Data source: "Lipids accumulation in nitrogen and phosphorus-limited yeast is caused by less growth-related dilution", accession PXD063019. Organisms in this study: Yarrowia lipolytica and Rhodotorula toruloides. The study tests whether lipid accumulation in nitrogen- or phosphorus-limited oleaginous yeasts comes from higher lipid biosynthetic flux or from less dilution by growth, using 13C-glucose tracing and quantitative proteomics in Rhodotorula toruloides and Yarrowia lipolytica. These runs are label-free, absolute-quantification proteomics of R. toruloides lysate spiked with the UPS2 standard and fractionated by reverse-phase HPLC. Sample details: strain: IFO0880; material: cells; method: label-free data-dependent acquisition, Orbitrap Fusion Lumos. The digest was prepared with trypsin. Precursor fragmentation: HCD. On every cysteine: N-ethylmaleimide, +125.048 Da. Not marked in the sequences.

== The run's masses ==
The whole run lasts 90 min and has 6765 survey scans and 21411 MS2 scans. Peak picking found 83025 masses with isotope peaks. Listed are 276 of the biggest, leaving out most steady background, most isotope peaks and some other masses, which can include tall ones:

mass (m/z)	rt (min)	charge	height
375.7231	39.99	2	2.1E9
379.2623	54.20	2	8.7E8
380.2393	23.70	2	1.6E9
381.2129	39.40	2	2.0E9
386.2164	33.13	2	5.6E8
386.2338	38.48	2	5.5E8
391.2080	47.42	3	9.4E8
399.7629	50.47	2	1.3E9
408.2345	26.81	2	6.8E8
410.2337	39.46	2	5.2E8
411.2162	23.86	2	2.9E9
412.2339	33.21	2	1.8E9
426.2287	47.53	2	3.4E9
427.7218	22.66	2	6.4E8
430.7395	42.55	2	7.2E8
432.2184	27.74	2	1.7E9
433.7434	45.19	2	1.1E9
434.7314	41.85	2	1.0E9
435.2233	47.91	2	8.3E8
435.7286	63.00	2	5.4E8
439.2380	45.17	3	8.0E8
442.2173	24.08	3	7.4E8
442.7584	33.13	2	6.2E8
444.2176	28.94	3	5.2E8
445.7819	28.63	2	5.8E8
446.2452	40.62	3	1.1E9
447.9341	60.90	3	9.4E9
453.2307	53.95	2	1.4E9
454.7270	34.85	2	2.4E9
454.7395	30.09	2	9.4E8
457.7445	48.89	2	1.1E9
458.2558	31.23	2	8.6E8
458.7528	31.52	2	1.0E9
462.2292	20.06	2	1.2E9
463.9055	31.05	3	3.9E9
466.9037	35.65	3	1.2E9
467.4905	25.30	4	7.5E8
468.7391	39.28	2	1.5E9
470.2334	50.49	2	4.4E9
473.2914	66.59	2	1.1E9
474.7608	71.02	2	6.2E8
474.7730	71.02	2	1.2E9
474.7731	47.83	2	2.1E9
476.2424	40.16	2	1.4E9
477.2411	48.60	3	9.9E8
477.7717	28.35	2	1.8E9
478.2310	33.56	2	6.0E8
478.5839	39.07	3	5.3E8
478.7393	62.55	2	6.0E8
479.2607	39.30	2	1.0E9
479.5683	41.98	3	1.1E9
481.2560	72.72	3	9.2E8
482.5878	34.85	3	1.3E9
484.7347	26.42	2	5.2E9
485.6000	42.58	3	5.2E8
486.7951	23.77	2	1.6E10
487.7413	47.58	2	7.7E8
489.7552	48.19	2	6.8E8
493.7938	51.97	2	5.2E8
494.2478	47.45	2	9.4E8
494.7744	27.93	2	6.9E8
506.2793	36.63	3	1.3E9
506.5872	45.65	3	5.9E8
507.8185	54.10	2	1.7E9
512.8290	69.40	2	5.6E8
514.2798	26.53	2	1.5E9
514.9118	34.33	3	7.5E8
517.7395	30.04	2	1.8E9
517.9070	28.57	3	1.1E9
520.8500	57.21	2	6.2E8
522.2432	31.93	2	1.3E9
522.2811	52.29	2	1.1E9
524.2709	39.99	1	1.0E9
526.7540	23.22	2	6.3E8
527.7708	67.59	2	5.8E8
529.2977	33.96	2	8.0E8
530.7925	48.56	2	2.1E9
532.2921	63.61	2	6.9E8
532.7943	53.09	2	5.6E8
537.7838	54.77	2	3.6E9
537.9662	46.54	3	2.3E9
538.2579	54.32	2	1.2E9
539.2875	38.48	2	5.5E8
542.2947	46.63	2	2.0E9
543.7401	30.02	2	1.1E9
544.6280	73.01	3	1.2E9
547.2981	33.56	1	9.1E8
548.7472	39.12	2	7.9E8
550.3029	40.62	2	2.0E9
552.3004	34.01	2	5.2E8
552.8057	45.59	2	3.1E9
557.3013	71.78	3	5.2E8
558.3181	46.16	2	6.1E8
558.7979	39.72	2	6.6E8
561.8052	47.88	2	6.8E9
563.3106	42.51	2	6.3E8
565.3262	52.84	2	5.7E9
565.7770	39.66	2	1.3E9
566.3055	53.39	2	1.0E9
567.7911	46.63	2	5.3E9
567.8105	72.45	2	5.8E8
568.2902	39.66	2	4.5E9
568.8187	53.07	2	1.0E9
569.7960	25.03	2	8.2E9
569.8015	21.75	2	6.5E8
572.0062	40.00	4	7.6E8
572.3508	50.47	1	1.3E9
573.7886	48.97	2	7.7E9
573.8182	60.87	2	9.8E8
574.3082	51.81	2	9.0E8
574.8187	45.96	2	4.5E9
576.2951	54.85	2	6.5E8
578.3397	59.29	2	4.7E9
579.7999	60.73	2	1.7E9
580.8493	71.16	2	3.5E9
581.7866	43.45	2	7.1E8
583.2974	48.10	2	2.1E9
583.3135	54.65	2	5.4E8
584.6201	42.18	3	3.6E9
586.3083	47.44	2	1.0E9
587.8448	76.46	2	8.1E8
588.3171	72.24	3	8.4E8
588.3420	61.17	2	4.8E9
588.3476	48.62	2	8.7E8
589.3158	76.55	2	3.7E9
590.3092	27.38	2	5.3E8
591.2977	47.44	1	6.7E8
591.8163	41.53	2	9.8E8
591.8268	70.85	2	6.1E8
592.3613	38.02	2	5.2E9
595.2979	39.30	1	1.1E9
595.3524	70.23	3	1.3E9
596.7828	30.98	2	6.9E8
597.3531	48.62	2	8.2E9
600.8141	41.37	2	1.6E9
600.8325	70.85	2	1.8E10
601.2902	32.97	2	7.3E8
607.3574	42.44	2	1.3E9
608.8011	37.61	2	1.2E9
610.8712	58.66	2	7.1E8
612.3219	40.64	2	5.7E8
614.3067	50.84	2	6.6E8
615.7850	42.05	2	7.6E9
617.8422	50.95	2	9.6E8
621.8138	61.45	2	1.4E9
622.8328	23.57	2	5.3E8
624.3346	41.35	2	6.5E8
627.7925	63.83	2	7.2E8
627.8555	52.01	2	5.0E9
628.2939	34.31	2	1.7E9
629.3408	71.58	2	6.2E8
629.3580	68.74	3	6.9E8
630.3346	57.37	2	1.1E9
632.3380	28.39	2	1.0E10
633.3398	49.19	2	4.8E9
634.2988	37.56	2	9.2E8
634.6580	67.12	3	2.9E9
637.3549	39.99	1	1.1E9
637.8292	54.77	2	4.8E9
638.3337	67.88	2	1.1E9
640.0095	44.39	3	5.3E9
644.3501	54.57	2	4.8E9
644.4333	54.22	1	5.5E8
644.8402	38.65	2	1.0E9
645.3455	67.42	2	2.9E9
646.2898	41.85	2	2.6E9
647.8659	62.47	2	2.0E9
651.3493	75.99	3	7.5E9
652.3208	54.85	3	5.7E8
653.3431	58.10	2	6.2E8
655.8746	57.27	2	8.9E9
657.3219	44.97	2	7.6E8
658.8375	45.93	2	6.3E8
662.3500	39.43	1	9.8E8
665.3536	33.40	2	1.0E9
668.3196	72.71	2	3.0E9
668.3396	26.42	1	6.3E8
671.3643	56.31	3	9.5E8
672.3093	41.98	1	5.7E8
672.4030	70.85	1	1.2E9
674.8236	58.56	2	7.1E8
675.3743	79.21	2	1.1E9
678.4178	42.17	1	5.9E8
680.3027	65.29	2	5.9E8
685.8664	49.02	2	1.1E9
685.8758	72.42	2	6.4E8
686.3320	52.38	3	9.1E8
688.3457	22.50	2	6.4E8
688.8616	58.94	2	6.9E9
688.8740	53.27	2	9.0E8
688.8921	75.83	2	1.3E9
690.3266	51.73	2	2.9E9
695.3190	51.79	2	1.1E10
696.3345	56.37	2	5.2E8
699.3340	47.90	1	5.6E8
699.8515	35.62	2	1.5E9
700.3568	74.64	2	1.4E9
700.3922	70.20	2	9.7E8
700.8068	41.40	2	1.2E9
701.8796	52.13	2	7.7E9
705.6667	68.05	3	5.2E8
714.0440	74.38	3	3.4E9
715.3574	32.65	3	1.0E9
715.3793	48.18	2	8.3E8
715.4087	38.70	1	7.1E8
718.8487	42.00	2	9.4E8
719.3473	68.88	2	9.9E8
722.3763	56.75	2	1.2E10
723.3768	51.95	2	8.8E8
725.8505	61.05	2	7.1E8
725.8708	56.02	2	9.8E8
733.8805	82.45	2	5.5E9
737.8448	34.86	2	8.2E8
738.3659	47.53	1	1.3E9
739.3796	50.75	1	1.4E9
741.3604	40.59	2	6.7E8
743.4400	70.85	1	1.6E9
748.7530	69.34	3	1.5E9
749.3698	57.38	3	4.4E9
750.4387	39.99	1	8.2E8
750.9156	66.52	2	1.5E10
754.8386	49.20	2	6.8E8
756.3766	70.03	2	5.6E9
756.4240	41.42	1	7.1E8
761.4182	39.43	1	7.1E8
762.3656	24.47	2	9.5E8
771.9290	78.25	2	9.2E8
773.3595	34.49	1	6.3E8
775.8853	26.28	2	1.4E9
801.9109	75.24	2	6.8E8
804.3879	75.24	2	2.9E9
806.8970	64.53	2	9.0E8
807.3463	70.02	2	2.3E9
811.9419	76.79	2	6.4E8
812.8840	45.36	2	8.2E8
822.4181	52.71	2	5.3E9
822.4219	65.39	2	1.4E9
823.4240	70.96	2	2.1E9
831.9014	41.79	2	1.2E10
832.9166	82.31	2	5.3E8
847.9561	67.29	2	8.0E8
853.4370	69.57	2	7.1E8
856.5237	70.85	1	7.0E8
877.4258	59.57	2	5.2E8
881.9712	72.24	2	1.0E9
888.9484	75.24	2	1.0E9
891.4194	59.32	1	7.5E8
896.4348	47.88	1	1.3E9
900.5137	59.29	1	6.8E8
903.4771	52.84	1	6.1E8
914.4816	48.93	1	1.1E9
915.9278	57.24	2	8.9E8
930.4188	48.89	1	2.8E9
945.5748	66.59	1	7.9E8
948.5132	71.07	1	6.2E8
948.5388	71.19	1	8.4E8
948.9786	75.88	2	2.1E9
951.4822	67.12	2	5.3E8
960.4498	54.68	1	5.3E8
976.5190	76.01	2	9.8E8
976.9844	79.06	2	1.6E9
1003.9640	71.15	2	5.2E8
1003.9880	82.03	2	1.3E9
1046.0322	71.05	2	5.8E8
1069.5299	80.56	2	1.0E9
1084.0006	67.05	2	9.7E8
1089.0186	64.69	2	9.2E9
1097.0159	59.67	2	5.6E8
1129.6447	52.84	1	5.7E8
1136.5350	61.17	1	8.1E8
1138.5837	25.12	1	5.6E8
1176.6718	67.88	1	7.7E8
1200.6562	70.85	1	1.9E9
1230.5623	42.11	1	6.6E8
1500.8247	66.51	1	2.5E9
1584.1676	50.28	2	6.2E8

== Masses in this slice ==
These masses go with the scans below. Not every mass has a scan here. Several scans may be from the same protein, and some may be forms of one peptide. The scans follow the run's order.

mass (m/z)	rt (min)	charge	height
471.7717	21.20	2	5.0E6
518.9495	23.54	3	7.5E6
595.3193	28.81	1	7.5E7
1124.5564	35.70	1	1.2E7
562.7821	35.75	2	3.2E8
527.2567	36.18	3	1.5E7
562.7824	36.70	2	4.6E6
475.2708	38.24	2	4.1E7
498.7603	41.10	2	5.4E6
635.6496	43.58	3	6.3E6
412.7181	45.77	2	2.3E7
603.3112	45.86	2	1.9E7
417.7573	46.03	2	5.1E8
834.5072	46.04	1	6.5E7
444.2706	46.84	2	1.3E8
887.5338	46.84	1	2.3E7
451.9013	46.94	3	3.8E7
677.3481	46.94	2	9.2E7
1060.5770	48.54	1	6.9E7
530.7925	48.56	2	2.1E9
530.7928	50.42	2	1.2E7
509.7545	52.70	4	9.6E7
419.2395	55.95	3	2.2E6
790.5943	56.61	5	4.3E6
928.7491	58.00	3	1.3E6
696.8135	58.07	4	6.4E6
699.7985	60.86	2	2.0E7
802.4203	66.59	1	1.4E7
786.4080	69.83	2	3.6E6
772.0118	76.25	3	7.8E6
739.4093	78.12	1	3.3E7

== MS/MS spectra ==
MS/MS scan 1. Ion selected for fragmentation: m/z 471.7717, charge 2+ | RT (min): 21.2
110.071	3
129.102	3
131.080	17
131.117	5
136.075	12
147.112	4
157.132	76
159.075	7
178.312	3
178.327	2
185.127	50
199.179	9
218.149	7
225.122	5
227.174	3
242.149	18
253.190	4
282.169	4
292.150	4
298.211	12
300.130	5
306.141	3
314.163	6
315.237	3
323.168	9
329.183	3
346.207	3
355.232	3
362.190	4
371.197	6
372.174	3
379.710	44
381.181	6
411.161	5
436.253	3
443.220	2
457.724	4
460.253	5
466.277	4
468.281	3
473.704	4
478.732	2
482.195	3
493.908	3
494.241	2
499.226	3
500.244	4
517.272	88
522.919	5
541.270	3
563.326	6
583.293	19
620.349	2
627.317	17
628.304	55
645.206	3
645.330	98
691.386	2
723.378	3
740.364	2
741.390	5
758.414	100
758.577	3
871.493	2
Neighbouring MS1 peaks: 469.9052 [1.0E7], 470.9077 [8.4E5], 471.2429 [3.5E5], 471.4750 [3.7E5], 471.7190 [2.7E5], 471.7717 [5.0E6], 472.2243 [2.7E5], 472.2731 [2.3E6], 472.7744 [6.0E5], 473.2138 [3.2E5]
Top hit: ALIQGNQAK
Posterior probability: 99%
Other candidates: none close
Peak identities: 147.112 [y1] | 218.149 [y2] | 346.207 [y3] | 460.253 [y4] | 517.272 [y5] | 645.330 [y6] | 323.168 [y6++] | 758.414 [y7] | 379.710 [y7++] | 871.493 [y8] | 436.253 [y8++] | 185.127 [b2] | 298.211 [b3] | 129.102 [y1-H2O] | 329.183 [y3-NH3] | 443.220 [y4-NH3] | 500.244 [y5-NH3] | 628.304 [y6-NH3] | 741.390 [y7-NH3] | 371.197 [y7-NH3++] | 157.132 [a2] | 199.179 [internal LI-CO] | 227.174 [internal LI] | 242.149 [internal IQ] | 300.130 [internal QGN] | 355.232 [internal LIQ]

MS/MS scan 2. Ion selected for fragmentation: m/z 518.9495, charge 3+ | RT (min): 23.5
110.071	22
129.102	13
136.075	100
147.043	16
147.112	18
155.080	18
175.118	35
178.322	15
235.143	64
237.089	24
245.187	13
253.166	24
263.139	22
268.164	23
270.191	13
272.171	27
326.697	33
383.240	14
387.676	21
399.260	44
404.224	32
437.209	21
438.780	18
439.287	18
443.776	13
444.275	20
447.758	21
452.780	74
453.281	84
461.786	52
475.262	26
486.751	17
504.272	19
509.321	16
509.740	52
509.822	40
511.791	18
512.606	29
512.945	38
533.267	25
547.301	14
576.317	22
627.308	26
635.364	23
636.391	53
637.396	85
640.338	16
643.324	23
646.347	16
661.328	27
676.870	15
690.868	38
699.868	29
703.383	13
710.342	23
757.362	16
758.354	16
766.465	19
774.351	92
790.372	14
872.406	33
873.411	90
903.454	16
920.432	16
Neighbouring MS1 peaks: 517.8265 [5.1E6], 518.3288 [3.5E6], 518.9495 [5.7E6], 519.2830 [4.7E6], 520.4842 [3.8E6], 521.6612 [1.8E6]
Top hit: LRRPELEQEGTAR
Posterior probability: 99%
Other candidates: none close
Peak identities: 175.118 [y1] | 404.224 [y4] | 533.267 [y5] | 661.328 [y6] | 790.372 [y7] | 903.454 [y8] | 643.324 [y11++] | 270.191 [b2] | 326.697 [b5++] | 383.240 [b6++] | 447.758 [b7++] | 511.791 [b8++] | 576.317 [b9++] | 690.868 [b12++] | 253.166 [b2-NH3] | 635.364 [b5-NH3] | 646.347 [b11-H2O++] | 512.945 [p-H2O+++]

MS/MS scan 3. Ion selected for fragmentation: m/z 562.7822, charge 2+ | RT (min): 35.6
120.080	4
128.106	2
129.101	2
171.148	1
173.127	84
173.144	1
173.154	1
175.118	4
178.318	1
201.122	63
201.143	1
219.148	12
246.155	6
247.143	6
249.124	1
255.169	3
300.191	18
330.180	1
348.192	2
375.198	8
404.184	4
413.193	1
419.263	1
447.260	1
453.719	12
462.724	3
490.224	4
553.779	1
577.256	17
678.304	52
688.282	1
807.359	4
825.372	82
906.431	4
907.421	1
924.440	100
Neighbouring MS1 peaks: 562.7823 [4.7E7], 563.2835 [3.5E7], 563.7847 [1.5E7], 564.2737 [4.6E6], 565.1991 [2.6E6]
Top hit: TVVFTSDEAR
Posterior probability: 99%
Other candidates: none close
Peak identities: 175.118 [y1] | 246.155 [y2] | 375.198 [y3] | 490.224 [y4] | 577.256 [y5] | 678.304 [y6] | 825.372 [y7] | 413.193 [y7++] | 924.440 [y8] | 462.724 [y8++] | 201.122 [b2] | 300.191 [b3] | 447.260 [b4] | 807.359 [y7-H2O] | 404.184 [y7-H2O++] | 906.431 [y8-H2O] | 907.421 [y8-NH3] | 453.719 [y8-H2O++] | 173.127 [a2] | 419.263 [a4] | 553.779 [p-H2O++] | 219.148 [internal VF-CO] | 247.143 [internal VF] | 249.124 [internal FT] | 330.180 [internal VFT-H2O] | 348.192 [internal VFT] | 120.080 [imm F]

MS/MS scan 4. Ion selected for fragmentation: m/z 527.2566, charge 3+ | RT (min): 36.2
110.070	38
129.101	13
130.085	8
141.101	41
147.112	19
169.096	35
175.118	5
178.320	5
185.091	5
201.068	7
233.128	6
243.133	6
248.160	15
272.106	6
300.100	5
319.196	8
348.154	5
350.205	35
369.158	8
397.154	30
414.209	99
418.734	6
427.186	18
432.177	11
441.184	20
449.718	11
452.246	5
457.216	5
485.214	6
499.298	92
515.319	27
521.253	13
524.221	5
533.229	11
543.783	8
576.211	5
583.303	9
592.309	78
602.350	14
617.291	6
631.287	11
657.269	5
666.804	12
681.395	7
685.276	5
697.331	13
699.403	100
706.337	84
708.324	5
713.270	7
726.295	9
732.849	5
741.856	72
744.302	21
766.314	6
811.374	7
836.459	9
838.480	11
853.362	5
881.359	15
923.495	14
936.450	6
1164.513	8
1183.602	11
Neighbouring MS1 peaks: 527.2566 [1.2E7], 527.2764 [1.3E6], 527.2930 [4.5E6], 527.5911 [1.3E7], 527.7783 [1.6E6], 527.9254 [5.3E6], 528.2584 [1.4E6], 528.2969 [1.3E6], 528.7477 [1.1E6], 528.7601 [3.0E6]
Top hit: PACPYSHPSPVATK
Posterior probability: 99%
Other candidates: none close
Peak identities: 147.112 [y1] | 248.160 [y2] | 319.196 [y3] | 515.319 [y5] | 602.350 [y6] | 699.403 [y7] | 350.205 [y7++] | 836.459 [y8] | 418.734 [y8++] | 923.495 [y9] | 543.783 [y10++] | 1183.602 [y11] | 592.309 [y11++] | 706.337 [y12++] | 741.856 [y13++] | 169.096 [b2] | 397.154 [b3] | 657.269 [b5] | 744.302 [b6] | 881.359 [b7] | 441.184 [b7++] | 533.229 [b9++] | 631.287 [b11++] | 666.804 [b12++] | 129.101 [y1-H2O] | 130.085 [y1-NH3] | 681.395 [y7-H2O] | 583.303 [y11-H2O++] | 697.331 [y12-H2O++] | 732.849 [y13-H2O++] | 726.295 [b6-H2O] | 432.177 [b7-H2O++] | 524.221 [b9-H2O++] | 708.324 [b13-H2O++] | 141.101 [a2] | 369.158 [a3] | 853.362 [a7] | 521.253 [p-H2O+++] | 185.091 [internal PS] | 272.106 [internal AC-CO] | 300.100 [internal AC] | 348.154 [internal PYS] | 452.246 [internal PSPVA] | 485.214 [internal PYSH] | 576.211 [internal CPYS] | 110.070 [imm H]

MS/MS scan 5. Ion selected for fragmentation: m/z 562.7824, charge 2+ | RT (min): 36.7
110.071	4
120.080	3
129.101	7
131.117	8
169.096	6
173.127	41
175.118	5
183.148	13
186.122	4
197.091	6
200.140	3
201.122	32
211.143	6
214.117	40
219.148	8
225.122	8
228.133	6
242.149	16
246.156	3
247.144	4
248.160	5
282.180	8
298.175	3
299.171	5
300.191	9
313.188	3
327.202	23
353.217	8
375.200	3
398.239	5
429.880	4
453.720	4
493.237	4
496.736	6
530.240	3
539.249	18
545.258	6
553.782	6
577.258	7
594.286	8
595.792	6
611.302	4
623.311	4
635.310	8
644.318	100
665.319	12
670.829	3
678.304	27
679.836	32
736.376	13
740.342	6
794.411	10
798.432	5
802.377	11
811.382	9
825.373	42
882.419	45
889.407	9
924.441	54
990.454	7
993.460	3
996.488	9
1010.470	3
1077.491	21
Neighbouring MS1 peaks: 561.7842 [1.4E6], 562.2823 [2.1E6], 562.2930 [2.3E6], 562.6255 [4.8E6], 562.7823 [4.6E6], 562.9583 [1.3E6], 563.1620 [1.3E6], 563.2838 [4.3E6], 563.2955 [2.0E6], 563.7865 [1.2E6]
Same precursor as scan 3. Recurring here: scan 3's b3, y1, y2, y3, y5, y6, y7 and y8.
Top hit: TVVFTSDEAR
Posterior probability: 99%
Other candidates: none close
Peak identities: 175.118 [y1] | 246.156 [y2] | 375.200 [y3] | 577.258 [y5] | 678.304 [y6] | 825.373 [y7] | 924.441 [y8] | 201.122 [b2] | 300.191 [b3] | 453.720 [y8-H2O++] | 282.180 [b3-H2O] | 173.127 [a2] | 553.782 [p-H2O++] | 120.080 [imm F]

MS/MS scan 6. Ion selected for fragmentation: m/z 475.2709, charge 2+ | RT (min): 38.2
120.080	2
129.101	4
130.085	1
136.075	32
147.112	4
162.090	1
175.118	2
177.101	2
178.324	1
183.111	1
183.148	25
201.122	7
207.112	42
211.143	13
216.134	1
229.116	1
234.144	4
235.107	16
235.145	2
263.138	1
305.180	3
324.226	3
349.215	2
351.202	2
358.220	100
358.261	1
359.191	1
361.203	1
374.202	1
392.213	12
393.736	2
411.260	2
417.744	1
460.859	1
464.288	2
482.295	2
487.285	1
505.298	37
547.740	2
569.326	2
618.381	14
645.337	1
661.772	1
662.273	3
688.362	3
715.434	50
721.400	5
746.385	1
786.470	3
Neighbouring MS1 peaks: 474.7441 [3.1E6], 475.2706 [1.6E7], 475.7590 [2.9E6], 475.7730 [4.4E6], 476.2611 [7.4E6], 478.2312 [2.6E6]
Top hit: YAPIISASK
Posterior probability: 99%
Other candidates: none close
Peak identities: 147.112 [y1] | 234.144 [y2] | 305.180 [y3] | 392.213 [y4] | 505.298 [y5] | 618.381 [y6] | 715.434 [y7] | 358.220 [y7++] | 786.470 [y8] | 393.736 [y8++] | 235.107 [b2] | 129.101 [y1-H2O] | 130.085 [y1-NH3] | 216.134 [y2-H2O] | 374.202 [y4-H2O] | 487.285 [y5-H2O] | 349.215 [y7-H2O++] | 207.112 [a2] | 183.111 [internal IS-H2O] | 183.148 [internal PI-CO] | 201.122 [internal IS] | 211.143 [internal PI] | 324.226 [internal PII] | 359.191 [internal ISAS] | 411.260 [internal PIIS] | 482.295 [internal PIISA] | 569.326 [internal PIISAS] | 136.075 [imm Y]

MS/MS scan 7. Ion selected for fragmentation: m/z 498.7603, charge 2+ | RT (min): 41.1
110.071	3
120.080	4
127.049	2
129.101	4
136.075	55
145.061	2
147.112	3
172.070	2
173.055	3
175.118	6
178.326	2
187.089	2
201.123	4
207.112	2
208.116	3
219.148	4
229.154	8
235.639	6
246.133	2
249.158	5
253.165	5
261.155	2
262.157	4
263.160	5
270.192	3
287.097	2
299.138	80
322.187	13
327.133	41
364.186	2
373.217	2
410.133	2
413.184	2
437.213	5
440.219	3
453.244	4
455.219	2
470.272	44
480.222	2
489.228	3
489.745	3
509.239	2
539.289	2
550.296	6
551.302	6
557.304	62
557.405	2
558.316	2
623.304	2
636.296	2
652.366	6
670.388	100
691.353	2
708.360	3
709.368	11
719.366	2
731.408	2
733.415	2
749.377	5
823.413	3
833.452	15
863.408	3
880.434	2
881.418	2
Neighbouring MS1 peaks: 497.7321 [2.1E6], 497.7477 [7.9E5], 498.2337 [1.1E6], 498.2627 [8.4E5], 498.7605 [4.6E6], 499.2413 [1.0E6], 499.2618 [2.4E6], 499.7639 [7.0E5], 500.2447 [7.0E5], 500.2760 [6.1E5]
Top hit: YYLSPPTR
Posterior probability: 99%
Other candidates: none close
Peak identities: 175.118 [y1] | 373.217 [y3] | 470.272 [y4] | 235.639 [y4++] | 557.304 [y5] | 670.388 [y6] | 833.452 [y7] | 327.133 [b2] | 440.219 [b3] | 453.244 [y4-NH3] | 539.289 [y5-H2O] | 509.239 [b4-H2O] | 299.138 [a2] | 201.123 [internal LS] | 364.186 [internal YLS] | 136.075 [imm Y]

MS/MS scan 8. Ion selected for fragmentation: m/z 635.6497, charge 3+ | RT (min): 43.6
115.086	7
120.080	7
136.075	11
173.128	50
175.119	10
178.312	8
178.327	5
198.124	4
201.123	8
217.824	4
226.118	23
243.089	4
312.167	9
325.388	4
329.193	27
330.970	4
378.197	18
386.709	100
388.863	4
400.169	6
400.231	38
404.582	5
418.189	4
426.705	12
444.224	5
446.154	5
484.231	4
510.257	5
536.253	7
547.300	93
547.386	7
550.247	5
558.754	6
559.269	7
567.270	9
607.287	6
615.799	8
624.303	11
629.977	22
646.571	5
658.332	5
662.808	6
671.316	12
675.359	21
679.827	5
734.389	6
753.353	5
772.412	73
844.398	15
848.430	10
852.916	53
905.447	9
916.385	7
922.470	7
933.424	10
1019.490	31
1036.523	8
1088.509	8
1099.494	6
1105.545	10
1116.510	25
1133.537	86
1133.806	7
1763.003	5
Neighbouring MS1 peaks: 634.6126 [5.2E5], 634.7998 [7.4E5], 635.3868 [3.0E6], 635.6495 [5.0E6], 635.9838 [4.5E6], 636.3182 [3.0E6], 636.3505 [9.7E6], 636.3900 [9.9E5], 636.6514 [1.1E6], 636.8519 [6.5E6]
Top hit: SLYDRVNGNNPQFAPGR
Posterior probability: 99%
Other candidates: none close
Peak identities: 175.119 [y1] | 329.193 [y3] | 400.231 [y4] | 547.300 [y5] | 675.359 [y6] | 772.412 [y7] | 386.709 [y7++] | 852.916 [y15++] | 201.123 [b2] | 734.389 [b6] | 848.430 [b7] | 905.447 [b8] | 1019.490 [b9] | 510.257 [b9++] | 1133.537 [b10] | 567.270 [b10++] | 615.799 [b11++] | 679.827 [b12++] | 753.353 [b13++] | 312.167 [y3-NH3] | 658.332 [y6-NH3] | 378.197 [y7-NH3++] | 844.398 [y15-NH3++] | 444.224 [b8-H2O++] | 1116.510 [b10-NH3] | 558.754 [b10-NH3++] | 607.287 [b11-NH3++] | 671.316 [b12-NH3++] | 173.128 [a2] | 1105.545 [a10] | 629.977 [p-NH3+++] | 198.124 [internal PQ-CO] | 226.118 [internal PQ] | 120.080 [imm F] | 136.075 [imm Y]

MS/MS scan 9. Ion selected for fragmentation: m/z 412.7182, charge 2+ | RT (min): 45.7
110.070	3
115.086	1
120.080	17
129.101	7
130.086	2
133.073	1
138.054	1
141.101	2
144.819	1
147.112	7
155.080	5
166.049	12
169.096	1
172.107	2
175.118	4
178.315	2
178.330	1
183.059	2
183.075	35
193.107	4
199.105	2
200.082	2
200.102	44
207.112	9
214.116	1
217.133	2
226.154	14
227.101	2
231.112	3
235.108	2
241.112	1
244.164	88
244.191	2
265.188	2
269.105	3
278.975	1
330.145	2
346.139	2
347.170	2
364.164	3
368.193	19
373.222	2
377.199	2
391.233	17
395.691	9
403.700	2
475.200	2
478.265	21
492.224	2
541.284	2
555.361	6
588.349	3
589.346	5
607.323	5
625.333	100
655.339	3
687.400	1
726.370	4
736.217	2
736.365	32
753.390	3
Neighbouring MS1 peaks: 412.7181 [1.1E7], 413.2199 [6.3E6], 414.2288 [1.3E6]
Top hit: AQFSFPK
Posterior probability: 99%
Other candidates: none close
Peak identities: 147.112 [y1] | 244.164 [y2] | 391.233 [y3] | 478.265 [y4] | 625.333 [y5] | 753.390 [y6] | 377.199 [y6++] | 200.102 [b2] | 347.170 [b3] | 129.101 [y1-H2O] | 130.086 [y1-NH3] | 226.154 [y2-H2O] | 373.222 [y3-H2O] | 607.323 [y5-H2O] | 736.365 [y6-NH3] | 368.193 [y6-H2O++] | 183.075 [b2-NH3] | 330.145 [b3-NH3] | 172.107 [a2] | 207.112 [internal FS-CO] | 235.108 [internal FS] | 120.080 [imm F]

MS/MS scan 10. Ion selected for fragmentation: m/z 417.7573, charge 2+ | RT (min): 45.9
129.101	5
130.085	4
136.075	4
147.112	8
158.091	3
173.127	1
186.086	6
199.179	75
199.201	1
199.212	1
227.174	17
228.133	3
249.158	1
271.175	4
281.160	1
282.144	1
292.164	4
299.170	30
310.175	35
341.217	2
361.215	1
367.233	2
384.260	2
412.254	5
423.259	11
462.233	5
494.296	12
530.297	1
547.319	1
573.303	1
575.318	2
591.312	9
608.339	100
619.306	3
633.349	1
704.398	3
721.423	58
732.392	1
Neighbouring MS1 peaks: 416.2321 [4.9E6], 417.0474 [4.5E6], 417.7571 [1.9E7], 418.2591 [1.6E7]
Top hit: LLNALYK
Posterior probability: 99%
Other candidates: none close
Peak identities: 147.112 [y1] | 310.175 [y2] | 423.259 [y3] | 494.296 [y4] | 608.339 [y5] | 721.423 [y6] | 361.215 [y6++] | 227.174 [b2] | 341.217 [b3] | 412.254 [b4] | 129.101 [y1-H2O] | 130.085 [y1-NH3] | 292.164 [y2-H2O] | 591.312 [y5-NH3] | 704.398 [y6-NH3] | 199.179 [a2] | 384.260 [a4] | 158.091 [internal NA-CO] | 186.086 [internal NA] | 228.133 [internal LN] | 299.170 [internal LNA] | 462.233 [internal NALY] | 136.075 [imm Y]

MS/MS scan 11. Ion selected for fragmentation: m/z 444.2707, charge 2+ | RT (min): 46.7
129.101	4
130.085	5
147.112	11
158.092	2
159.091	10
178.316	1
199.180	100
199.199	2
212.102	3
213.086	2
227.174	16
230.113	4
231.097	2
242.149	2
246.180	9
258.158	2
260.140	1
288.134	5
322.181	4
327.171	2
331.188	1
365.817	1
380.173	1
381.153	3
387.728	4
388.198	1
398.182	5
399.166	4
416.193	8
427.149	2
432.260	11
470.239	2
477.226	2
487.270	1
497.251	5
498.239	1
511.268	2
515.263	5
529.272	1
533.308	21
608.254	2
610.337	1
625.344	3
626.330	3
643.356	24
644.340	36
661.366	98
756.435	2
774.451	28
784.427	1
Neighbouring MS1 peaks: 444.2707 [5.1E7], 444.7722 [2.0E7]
Top hit: LIQTWVK
Posterior probability: 99%
Other candidates: none close
Peak identities: 147.112 [y1] | 246.180 [y2] | 432.260 [y3] | 533.308 [y4] | 661.366 [y5] | 331.188 [y5++] | 774.451 [y6] | 387.728 [y6++] | 227.174 [b2] | 129.101 [y1-H2O] | 130.085 [y1-NH3] | 643.356 [y5-H2O] | 644.340 [y5-NH3] | 322.181 [y5-H2O++] | 756.435 [y6-H2O] | 199.180 [a2] | 212.102 [internal QT-H2O] | 230.113 [internal QT] | 242.149 [internal IQ] | 260.140 [internal TW-CO] | 288.134 [internal TW] | 398.182 [internal QTW-H2O] | 416.193 [internal QTW] | 515.263 [internal QTWV] | 159.091 [imm W]

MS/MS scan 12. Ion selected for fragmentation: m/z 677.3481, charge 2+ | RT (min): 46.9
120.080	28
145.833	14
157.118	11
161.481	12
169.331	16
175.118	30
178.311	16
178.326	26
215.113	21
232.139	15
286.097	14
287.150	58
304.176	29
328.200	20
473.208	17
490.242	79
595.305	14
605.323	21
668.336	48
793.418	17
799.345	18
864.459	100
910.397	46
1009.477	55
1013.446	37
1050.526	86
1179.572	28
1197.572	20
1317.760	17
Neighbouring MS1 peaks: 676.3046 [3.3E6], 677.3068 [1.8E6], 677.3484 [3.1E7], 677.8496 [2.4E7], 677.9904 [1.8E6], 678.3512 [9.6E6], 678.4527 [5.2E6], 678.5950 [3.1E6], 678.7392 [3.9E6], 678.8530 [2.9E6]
Top hit: FRADADYAVLGR
Posterior probability: 99%
Other candidates: none close
Peak identities: 175.118 [y1] | 232.139 [y2] | 793.418 [y7] | 864.459 [y8] | 1050.526 [y10] | 304.176 [b2] | 490.242 [b4] | 910.397 [b8] | 1009.477 [b9] | 1179.572 [b11] | 215.113 [y2-NH3] | 328.200 [y3-NH3] | 595.305 [y11-NH3++] | 287.150 [b2-NH3] | 473.208 [b4-NH3] | 668.336 [p-H2O++] | 120.080 [imm F]

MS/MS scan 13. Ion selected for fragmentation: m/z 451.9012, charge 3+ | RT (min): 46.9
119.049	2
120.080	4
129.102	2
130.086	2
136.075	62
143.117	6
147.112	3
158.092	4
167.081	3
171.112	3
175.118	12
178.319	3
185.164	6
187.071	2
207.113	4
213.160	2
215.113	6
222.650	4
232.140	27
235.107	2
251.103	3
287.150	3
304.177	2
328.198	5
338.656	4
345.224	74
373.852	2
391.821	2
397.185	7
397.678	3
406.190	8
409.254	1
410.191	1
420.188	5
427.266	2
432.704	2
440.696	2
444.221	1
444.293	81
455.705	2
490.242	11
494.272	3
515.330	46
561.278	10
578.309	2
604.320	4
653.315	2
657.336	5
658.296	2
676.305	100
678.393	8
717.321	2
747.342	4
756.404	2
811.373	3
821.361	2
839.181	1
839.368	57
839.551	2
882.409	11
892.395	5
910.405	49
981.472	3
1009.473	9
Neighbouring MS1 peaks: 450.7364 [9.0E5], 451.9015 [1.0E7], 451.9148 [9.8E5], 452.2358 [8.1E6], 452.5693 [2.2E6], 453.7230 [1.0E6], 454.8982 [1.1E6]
Same neutral mass as scan 12, in a different charge state and at about the same time. Shared peaks include that scan's b2, b4, b8, b9, y1 and y2.
Top hit: FRADADYAVLGR
Posterior probability: 99%
Other candidates: none close
Peak identities: 175.118 [y1] | 232.140 [y2] | 345.224 [y3] | 444.293 [y4] | 222.650 [y4++] | 515.330 [y5] | 678.393 [y6] | 304.177 [b2] | 490.242 [b4] | 561.278 [b5] | 676.305 [b6] | 338.656 [b6++] | 839.368 [b7] | 420.188 [b7++] | 910.405 [b8] | 455.705 [b8++] | 1009.473 [b9] | 158.092 [y1-NH3] | 215.113 [y2-NH3] | 328.198 [y3-NH3] | 427.266 [y4-NH3] | 287.150 [b2-NH3] | 658.296 [b6-H2O] | 821.361 [b7-H2O] | 892.395 [b8-H2O] | 811.373 [a7] | 882.409 [a8] | 143.117 [internal AV-CO] | 171.112 [internal AV] | 185.164 [internal VL-CO] | 187.071 [internal AD] | 207.113 [internal YA-CO] | 213.160 [internal VL] | 235.107 [internal YA] | 120.080 [imm F] | 136.075 [imm Y]

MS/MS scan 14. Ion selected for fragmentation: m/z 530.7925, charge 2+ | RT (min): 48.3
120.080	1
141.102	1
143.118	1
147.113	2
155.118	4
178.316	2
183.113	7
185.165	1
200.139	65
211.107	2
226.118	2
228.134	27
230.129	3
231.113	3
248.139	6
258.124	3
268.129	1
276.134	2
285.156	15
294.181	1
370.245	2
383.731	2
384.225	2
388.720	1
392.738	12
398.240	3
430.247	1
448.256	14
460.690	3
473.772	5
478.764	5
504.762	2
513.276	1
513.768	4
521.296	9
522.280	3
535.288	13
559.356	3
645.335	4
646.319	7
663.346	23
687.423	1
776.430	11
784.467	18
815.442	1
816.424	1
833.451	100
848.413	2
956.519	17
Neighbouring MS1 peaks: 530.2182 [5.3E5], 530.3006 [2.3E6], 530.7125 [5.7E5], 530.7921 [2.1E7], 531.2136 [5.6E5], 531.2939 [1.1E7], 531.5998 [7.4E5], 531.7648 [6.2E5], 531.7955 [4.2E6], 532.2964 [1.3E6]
Top hit: NLGIQSPGFK
Posterior probability: 99%
Other candidates: none close
Peak identities: 147.113 [y1] | 294.181 [y2] | 448.256 [y4] | 535.288 [y5] | 663.346 [y6] | 776.430 [y7] | 388.720 [y7++] | 833.451 [y8] | 473.772 [y9++] | 228.134 [b2] | 285.156 [b3] | 398.240 [b4] | 430.247 [y4-H2O] | 645.335 [y6-H2O] | 646.319 [y6-NH3] | 815.442 [y8-H2O] | 816.424 [y8-NH3] | 211.107 [b2-NH3] | 268.129 [b3-NH3] | 200.139 [a2] | 370.245 [a4] | 522.280 [p-NH3++] | 120.080 [imm F]

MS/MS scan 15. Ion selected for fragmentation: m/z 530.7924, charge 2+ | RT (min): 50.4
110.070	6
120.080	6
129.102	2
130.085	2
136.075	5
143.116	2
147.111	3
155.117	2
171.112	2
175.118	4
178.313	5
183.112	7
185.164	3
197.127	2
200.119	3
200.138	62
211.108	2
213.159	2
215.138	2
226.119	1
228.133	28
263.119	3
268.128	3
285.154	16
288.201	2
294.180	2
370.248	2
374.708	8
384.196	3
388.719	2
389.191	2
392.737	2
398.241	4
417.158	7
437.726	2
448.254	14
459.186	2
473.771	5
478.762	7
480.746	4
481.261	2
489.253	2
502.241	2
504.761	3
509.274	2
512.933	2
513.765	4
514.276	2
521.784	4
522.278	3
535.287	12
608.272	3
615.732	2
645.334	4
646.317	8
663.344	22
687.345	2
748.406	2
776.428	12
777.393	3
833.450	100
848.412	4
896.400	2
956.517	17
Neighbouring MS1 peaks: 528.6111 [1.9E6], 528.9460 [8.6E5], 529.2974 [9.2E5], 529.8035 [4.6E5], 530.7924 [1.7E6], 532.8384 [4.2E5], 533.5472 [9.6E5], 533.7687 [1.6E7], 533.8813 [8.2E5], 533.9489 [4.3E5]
Same precursor as scan 14, but 2 min later. The peaks in common include scan 14's y2, y4, y5, y6, y7, y7++, y8 and y9++.
Top hit: NLGIQSPGFK
Posterior probability: 99%
Other candidates: none close
Peak identities: 147.111 [y1] | 294.180 [y2] | 448.254 [y4] | 535.287 [y5] | 663.344 [y6] | 776.428 [y7] | 388.719 [y7++] | 833.450 [y8] | 473.771 [y9++] | 228.133 [b2] | 285.154 [b3] | 398.241 [b4] | 129.102 [y1-H2O] | 130.085 [y1-NH3] | 645.334 [y6-H2O] | 646.317 [y6-NH3] | 211.108 [b2-NH3] | 268.128 [b3-NH3] | 509.274 [b5-NH3] | 200.138 [a2] | 521.784 [p-H2O++] | 522.278 [p-NH3++] | 143.116 [internal LG-CO] | 171.112 [internal LG] | 120.080 [imm F]

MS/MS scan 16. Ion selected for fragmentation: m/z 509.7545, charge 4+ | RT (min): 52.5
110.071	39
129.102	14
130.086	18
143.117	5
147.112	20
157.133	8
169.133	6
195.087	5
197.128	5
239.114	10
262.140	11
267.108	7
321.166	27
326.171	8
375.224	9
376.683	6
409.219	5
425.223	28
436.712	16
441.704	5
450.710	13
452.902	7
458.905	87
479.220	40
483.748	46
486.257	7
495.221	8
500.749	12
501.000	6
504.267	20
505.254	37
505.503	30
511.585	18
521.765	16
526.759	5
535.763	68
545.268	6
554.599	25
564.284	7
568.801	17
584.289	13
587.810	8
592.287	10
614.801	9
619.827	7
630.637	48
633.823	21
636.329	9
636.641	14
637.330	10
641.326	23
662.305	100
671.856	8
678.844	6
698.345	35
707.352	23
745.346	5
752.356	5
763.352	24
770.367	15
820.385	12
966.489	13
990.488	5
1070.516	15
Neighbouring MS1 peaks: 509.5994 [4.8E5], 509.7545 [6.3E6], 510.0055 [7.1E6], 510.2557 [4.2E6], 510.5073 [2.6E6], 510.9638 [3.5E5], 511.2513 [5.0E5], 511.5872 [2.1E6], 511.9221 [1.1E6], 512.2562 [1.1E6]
Top hit: RFGWDTHGLPVEHEIDK
Posterior probability: 99%
Other candidates: none close
Peak identities: 147.112 [y1] | 262.140 [y2] | 375.224 [y3] | 504.267 [y4] | 641.326 [y5] | 321.166 [y5++] | 770.367 [y6] | 966.489 [y8] | 483.748 [y8++] | 568.801 [y10++] | 637.330 [y11++] | 425.223 [y11+++] | 458.905 [y12+++] | 662.305 [b5] | 763.352 [b6] | 450.710 [b7++] | 479.220 [b8++] | 1070.516 [b9] | 535.763 [b9++] | 584.289 [b10++] | 633.823 [b11++] | 698.345 [b12++] | 511.585 [b13+++] | 554.599 [b14+++] | 630.637 [b16+++] | 129.102 [y1-H2O] | 130.086 [y1-NH3] | 486.257 [y4-H2O] | 752.356 [y6-H2O] | 376.683 [y6-H2O++] | 678.844 [y12-H2O++] | 745.346 [b6-H2O] | 441.704 [b7-H2O++] | 526.759 [b9-H2O++] | 505.254 [p-H2O++++] | 505.503 [p-NH3++++] | 169.133 [internal PV-CO] | 195.087 [internal HG] | 197.128 [internal PV] | 239.114 [internal TH] | 267.108 [internal EH] | 326.171 [internal PVE] | 409.219 [internal THGL] | 495.221 [internal VEHE] | 110.071 [imm H]

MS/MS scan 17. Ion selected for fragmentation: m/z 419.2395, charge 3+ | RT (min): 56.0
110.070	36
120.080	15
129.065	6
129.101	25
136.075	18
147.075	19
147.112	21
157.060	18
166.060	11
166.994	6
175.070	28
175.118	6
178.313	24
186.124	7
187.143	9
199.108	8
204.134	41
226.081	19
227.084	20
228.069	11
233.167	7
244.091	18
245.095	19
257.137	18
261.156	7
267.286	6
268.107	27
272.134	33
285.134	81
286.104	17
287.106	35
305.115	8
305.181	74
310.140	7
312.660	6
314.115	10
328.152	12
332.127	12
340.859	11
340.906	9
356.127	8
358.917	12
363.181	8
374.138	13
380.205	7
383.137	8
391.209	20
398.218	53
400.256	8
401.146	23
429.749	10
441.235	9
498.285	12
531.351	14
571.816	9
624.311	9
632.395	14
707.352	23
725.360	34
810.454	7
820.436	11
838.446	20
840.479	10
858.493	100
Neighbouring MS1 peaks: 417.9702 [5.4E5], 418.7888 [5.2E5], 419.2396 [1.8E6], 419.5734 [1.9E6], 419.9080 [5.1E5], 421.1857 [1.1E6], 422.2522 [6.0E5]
Top hit: LFHPETLITGK
Posterior probability: 99%
Other candidates: none close
Peak identities: 147.112 [y1] | 204.134 [y2] | 305.181 [y3] | 531.351 [y5] | 632.395 [y6] | 858.493 [y8] | 429.749 [y8++] | 498.285 [y9++] | 571.816 [y10++] | 261.156 [b2] | 398.218 [b3] | 624.311 [b5] | 312.660 [b5++] | 725.360 [b6] | 363.181 [b6++] | 838.446 [b7] | 129.101 [y1-H2O] | 186.124 [y2-H2O] | 400.256 [y4-H2O] | 840.479 [y8-H2O] | 380.205 [b3-H2O] | 707.352 [b6-H2O] | 820.436 [b7-H2O] | 233.167 [a2] | 810.454 [a7] | 257.137 [internal FH-CO] | 285.134 [internal FH] | 310.140 [internal PET-H2O] | 328.152 [internal PET] | 441.235 [internal PETL] | 110.070 [imm H] | 120.080 [imm F]

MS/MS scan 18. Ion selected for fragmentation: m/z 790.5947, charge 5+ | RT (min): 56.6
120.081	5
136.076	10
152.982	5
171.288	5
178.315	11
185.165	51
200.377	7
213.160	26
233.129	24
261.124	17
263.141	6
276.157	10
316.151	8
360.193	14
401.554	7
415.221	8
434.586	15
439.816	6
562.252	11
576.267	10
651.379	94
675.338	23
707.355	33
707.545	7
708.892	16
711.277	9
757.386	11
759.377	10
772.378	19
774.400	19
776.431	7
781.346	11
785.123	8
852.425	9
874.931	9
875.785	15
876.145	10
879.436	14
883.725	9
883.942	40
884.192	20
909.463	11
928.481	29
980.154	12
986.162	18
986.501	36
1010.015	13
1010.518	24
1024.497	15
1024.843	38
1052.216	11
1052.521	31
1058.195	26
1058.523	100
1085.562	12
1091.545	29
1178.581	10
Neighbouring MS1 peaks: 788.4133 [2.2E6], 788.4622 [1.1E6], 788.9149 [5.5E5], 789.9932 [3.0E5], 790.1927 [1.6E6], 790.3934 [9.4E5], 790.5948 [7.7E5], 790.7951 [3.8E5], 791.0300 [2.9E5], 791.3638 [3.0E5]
Top hit: VLSDPYVTDSSGTGIVHQAPAFGDDDHRVAVAHGVVEK as its M+3 isotope
Posterior probability: 90%
Other candidates: none close
Peak identities: 276.157 [y2] | 651.379 [y12++] | 434.586 [y12+++] | 708.892 [y13++] | 852.425 [y16++] | 1010.015 [y19++] | 986.162 [y29+++] | 1024.497 [y30+++] | 1058.195 [y31+++] | 213.160 [b2] | 415.221 [b4] | 675.338 [b6] | 774.400 [b7] | 185.165 [a2] | 316.151 [internal LSD] | 360.193 [internal PYV] | 576.267 [internal PYVTD] | 120.081 [imm F] | 136.076 [imm Y] | 986.501 [y29+++ iso1] | 1010.518 [y19++ iso1] | 1058.523 [y31+++ iso1]

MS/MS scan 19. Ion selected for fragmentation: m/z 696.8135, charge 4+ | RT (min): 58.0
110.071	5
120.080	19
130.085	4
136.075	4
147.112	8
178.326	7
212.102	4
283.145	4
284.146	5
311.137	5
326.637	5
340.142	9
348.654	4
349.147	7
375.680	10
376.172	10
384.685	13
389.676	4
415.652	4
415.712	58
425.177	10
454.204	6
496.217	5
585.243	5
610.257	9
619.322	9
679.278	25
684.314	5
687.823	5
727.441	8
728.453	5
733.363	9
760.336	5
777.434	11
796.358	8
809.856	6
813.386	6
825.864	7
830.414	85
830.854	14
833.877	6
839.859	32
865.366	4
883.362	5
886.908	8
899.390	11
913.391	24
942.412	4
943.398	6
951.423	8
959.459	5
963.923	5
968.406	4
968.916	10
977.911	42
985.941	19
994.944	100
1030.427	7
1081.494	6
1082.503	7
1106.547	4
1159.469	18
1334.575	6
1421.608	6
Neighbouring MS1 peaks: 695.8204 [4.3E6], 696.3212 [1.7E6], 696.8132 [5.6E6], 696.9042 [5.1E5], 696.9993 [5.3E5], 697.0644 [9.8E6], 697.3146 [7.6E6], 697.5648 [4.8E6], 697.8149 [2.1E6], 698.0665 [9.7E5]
Top hit: ASHEANSVSELTHSCFEPNNQMVK
Posterior probability: 99%
Other candidates: none close
Peak identities: 147.112 [y1] | 619.322 [y5] | 733.363 [y6] | 830.414 [y7] | 415.712 [y7++] | 959.459 [y8] | 1334.575 [y10] | 1421.608 [y11] | 886.908 [y14++] | 951.423 [y15++] | 994.944 [y16++] | 425.177 [b4] | 496.217 [b5] | 610.257 [b6] | 349.147 [b7++] | 796.358 [b8] | 839.859 [b15++] | 913.391 [b16++] | 977.911 [b17++] | 130.085 [y1-NH3] | 813.386 [y7-NH3] | 942.412 [y15-H2O++] | 985.941 [y16-H2O++] | 679.278 [b7-H2O] | 340.142 [b7-H2O++] | 389.676 [b8-H2O++] | 830.854 [b15-H2O++] | 968.916 [b17-H2O++] | 212.102 [internal PN] | 454.204 [internal PNNQ] | 585.243 [internal PNNQM] | 684.314 [internal PNNQMV] | 110.071 [imm H] | 120.080 [imm F]

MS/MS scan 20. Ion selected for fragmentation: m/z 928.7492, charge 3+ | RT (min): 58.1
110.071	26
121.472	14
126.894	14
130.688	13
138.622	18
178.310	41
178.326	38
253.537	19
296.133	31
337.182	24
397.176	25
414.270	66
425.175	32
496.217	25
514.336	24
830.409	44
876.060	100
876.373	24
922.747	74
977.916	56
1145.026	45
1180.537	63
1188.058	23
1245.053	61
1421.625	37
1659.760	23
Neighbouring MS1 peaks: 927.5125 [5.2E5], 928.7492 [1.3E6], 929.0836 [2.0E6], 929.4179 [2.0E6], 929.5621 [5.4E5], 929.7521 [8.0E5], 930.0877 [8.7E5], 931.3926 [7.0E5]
The same neutral mass as scan 19, at another charge and at about the same time. Recurring here: scan 19's b4, b5, b17++, y7 and y11.
Top hit: ASHEANSVSELTHSCFEPNNQMVK
Posterior probability: 60%
Other candidates: none close
Peak identities: 830.409 [y7] | 1421.625 [y11] | 1145.026 [y19++] | 1180.537 [y20++] | 1245.053 [y21++] | 876.060 [y22+++] | 296.133 [b3] | 425.175 [b4] | 496.217 [b5] | 977.916 [b17++] | 922.747 [p-H2O+++] | 110.071 [imm H]

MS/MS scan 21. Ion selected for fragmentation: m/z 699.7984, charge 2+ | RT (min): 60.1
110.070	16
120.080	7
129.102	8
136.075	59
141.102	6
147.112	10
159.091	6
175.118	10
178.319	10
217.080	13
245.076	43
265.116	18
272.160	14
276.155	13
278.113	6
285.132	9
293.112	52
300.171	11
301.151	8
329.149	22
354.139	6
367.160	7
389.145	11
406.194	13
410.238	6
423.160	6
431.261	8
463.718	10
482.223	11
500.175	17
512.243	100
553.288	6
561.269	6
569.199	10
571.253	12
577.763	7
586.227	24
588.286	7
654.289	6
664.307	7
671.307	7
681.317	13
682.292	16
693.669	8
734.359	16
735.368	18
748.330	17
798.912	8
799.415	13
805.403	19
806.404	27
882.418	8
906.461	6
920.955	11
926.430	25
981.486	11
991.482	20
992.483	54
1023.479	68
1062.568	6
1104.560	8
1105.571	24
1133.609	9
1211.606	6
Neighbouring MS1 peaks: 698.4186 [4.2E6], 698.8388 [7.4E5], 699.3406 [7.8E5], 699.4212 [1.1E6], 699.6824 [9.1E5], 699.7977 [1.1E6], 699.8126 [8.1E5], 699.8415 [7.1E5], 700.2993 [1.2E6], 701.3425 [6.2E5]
Top hit: DEMPPCPIDEK
Posterior probability: 75%
Other candidates: none close
Peak identities: 147.112 [y1] | 276.155 [y2] | 926.430 [y7] | 463.718 [y7++] | 1023.479 [y8] | 512.243 [y8++] | 577.763 [y9++] | 245.076 [b2] | 129.102 [y1-H2O] | 217.080 [a2] | 748.330 [internal PPCPID]

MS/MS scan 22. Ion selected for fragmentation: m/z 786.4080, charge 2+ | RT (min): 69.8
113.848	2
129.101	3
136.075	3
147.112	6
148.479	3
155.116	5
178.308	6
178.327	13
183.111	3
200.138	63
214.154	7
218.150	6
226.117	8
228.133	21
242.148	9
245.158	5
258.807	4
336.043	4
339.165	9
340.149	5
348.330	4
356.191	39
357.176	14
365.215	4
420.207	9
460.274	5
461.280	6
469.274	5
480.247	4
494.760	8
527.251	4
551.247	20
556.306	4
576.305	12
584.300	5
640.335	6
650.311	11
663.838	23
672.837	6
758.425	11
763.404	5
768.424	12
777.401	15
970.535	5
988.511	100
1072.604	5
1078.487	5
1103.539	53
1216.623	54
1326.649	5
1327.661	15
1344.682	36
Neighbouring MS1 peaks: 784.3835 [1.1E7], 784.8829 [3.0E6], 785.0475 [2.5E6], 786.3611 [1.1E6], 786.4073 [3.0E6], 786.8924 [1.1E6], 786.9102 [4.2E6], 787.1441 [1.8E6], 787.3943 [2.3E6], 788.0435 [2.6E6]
Top hit: NIQLDPQLVMSDAK
Posterior probability: 99%
Other candidates: none close
Peak identities: 147.112 [y1] | 218.150 [y2] | 420.207 [y4] | 551.247 [y5] | 650.311 [y6] | 763.404 [y7] | 988.511 [y9] | 494.760 [y9++] | 1103.539 [y10] | 1216.623 [y11] | 1344.682 [y12] | 672.837 [y12++] | 228.133 [b2] | 356.191 [b3] | 469.274 [b4] | 584.300 [b5] | 129.101 [y1-H2O] | 1326.649 [y12-H2O] | 1327.661 [y12-NH3] | 663.838 [y12-H2O++] | 339.165 [b3-NH3] | 200.138 [a2] | 556.306 [a5] | 777.401 [p-H2O++] | 214.154 [internal IQ-CO] | 226.117 [internal PQ] | 242.148 [internal IQ] | 357.176 [internal QLD]

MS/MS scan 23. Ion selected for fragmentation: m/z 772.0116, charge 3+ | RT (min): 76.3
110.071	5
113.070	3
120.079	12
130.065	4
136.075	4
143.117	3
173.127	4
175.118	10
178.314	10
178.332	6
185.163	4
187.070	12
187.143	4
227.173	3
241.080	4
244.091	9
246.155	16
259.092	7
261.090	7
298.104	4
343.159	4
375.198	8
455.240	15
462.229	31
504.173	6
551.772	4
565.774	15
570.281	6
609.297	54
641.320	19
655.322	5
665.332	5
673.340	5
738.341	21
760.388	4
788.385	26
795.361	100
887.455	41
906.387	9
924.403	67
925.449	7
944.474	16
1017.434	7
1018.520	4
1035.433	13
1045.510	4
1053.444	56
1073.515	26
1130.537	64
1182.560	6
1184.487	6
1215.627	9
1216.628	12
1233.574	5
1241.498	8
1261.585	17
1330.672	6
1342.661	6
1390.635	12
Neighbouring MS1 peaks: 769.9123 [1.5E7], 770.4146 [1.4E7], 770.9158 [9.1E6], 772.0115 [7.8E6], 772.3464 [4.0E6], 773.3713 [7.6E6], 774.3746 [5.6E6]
Top hit: AFVHWFVGEGMEEGEFSEAR
Posterior probability: 99%
Other candidates: none close
Peak identities: 175.118 [y1] | 246.155 [y2] | 375.198 [y3] | 462.229 [y4] | 609.297 [y5] | 738.341 [y6] | 795.361 [y7] | 924.403 [y8] | 1053.444 [y9] | 1184.487 [y10] | 1241.498 [y11] | 455.240 [b4] | 641.320 [b5] | 788.385 [b6] | 887.455 [b7] | 944.474 [b8] | 1073.515 [b9] | 1130.537 [b10] | 565.774 [b10++] | 1261.585 [b11] | 906.387 [y8-H2O] | 1035.433 [y9-H2O] | 760.388 [a6] | 187.070 [internal GE] | 241.080 [internal EE-H2O] | 244.091 [internal GEG] | 259.092 [internal EE] | 261.090 [internal ME] | 343.159 [internal VGEG] | 570.281 [internal FVHW] | 110.071 [imm H] | 120.079 [imm F]

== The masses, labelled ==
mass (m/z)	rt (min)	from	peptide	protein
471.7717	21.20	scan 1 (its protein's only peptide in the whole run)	ALIQGNQAK	J domain-containing protein (A0A2T0A7I9) (rests on one peptide)
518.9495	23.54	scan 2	LRRPELEQEGTAR	Isoleucine--tRNA ligase, cytoplasmic (A0A2T0AEL0)
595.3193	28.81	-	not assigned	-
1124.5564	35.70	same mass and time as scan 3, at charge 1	TVVFTSDEAR	Isoleucine--tRNA ligase, cytoplasmic (A0A2T0AEL0)
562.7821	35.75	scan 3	TVVFTSDEAR	Isoleucine--tRNA ligase, cytoplasmic (A0A2T0AEL0)
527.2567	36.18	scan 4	PACPYSHPSPVATK	BY PROTMAP: gi|472582990|gb|EMS20652.1| nuclear polyadenylated RNA-binding protein Nab2 [Rhodosporidium toruloides NP11] gi|647396675|emb|CDR39114.1| RHTO0S04e01596g1_1 [Rhodosporidium toruloides] (A0A0K3CJE7)
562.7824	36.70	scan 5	TVVFTSDEAR	Isoleucine--tRNA ligase, cytoplasmic (A0A2T0AEL0)
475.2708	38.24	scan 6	YAPIISASK	Tubulin alpha chain (A0A0K3CRK8)
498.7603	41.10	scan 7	YYLSPPTR	RHTO0S02e02454g1_1 (A0A061AMD5)
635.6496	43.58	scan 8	SLYDRVNGNNPQFAPGR	BY PROTMAP: gi|472582990|gb|EMS20652.1| nuclear polyadenylated RNA-binding protein Nab2 [Rhodosporidium toruloides NP11] gi|647396675|emb|CDR39114.1| RHTO0S04e01596g1_1 [Rhodosporidium toruloides] (A0A0K3CJE7)
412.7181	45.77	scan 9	AQFSFPK	Isoleucine--tRNA ligase, cytoplasmic (A0A2T0AEL0)
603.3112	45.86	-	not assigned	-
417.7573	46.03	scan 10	LLNALYK	Isoleucine--tRNA ligase, cytoplasmic (A0A2T0AEL0)
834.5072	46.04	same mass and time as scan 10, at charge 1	LLNALYK	Isoleucine--tRNA ligase, cytoplasmic (A0A2T0AEL0)
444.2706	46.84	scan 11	LIQTWVK	RHTO0S02e02454g1_1 (A0A061AMD5)
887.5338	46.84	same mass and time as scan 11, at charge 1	LIQTWVK	RHTO0S02e02454g1_1 (A0A061AMD5)
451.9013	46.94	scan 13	FRADADYAVLGR	Isoleucine--tRNA ligase, cytoplasmic (A0A2T0AEL0)
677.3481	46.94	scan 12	FRADADYAVLGR	Isoleucine--tRNA ligase, cytoplasmic (A0A2T0AEL0)
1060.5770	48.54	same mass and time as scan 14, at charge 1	NLGIQSPGFK	Tubulin alpha chain (A0A0K3CRK8)
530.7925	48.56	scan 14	NLGIQSPGFK	Tubulin alpha chain (A0A0K3CRK8)
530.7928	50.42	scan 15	NLGIQSPGFK	Tubulin alpha chain (A0A0K3CRK8)
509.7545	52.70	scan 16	RFGWDTHGLPVEHEIDK	Isoleucine--tRNA ligase, cytoplasmic (A0A2T0AEL0)
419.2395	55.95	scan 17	LFHPETLITGK	Tubulin alpha chain (A0A0K3CRK8)
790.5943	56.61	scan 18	VLSDPYVTDSSGTGIVHQAPAFGDDDHRVAVAHGVVEK as its M+3 isotope	Isoleucine--tRNA ligase, cytoplasmic (A0A2T0AEL0)
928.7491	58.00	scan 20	ASHEANSVSELTHSCFEPNNQMVK (uncertain)	Tubulin alpha chain (A0A0K3CRK8), if the peptide is right
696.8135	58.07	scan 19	ASHEANSVSELTHSCFEPNNQMVK	Tubulin alpha chain (A0A0K3CRK8)
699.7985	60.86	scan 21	DEMPPCPIDEK (uncertain)	Isoleucine--tRNA ligase, cytoplasmic (A0A2T0AEL0), if the peptide is right
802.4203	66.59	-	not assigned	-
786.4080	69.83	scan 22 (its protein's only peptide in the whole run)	NIQLDPQLVMSDAK	Hmg20b-like protein (A0A511K7G7) (rests on one peptide)
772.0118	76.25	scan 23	AFVHWFVGEGMEEGEFSEAR	Tubulin alpha chain (A0A0K3CRK8)
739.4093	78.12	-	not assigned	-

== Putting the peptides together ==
- Scans 2, 3, 5, 9, 10, 12, 13, 16 and 18: 7 peptides of Isoleucine--tRNA ligase, cytoplasmic (AAT19DRAFT_13446, A0A2T0AEL0). These scans cover residues 20-26, 97-113, 277-283, 328-365, 919-928, 933-944 and 1019-1031 of its 1117 residues. Scan 21 may belong here too.
- Scans 4 and 8: 2 peptides of BY PROTMAP: gi|472582990|gb|EMS20652.1| nuclear polyadenylated RNA-binding protein Nab2 [Rhodosporidium toruloides NP11] gi|647396675|emb|CDR39114.1| RHTO0S04e01596g1_1 [Rhodosporidium toruloides] (FGENESH: predicted gene_9.295, A0A0K3CJE7). These scans cover residues 167-183 and 330-343 of its 569 residues.
- Scans 6, 14, 15, 17, 19 and 23: 5 peptides of Tubulin alpha chain (FGENESH: predicted gene_11.138, A0A0K3CRK8). These scans cover residues 87-97, 217-226, 273-305 and 404-423 of its 448 residues. Scan 20 may belong here too.
- Scans 7 and 11: 2 peptides of RHTO0S02e02454g1_1 (RHTO0S_02e02454g, A0A061AMD5). These scans cover residues 144-150 and 197-204 of its 274 residues.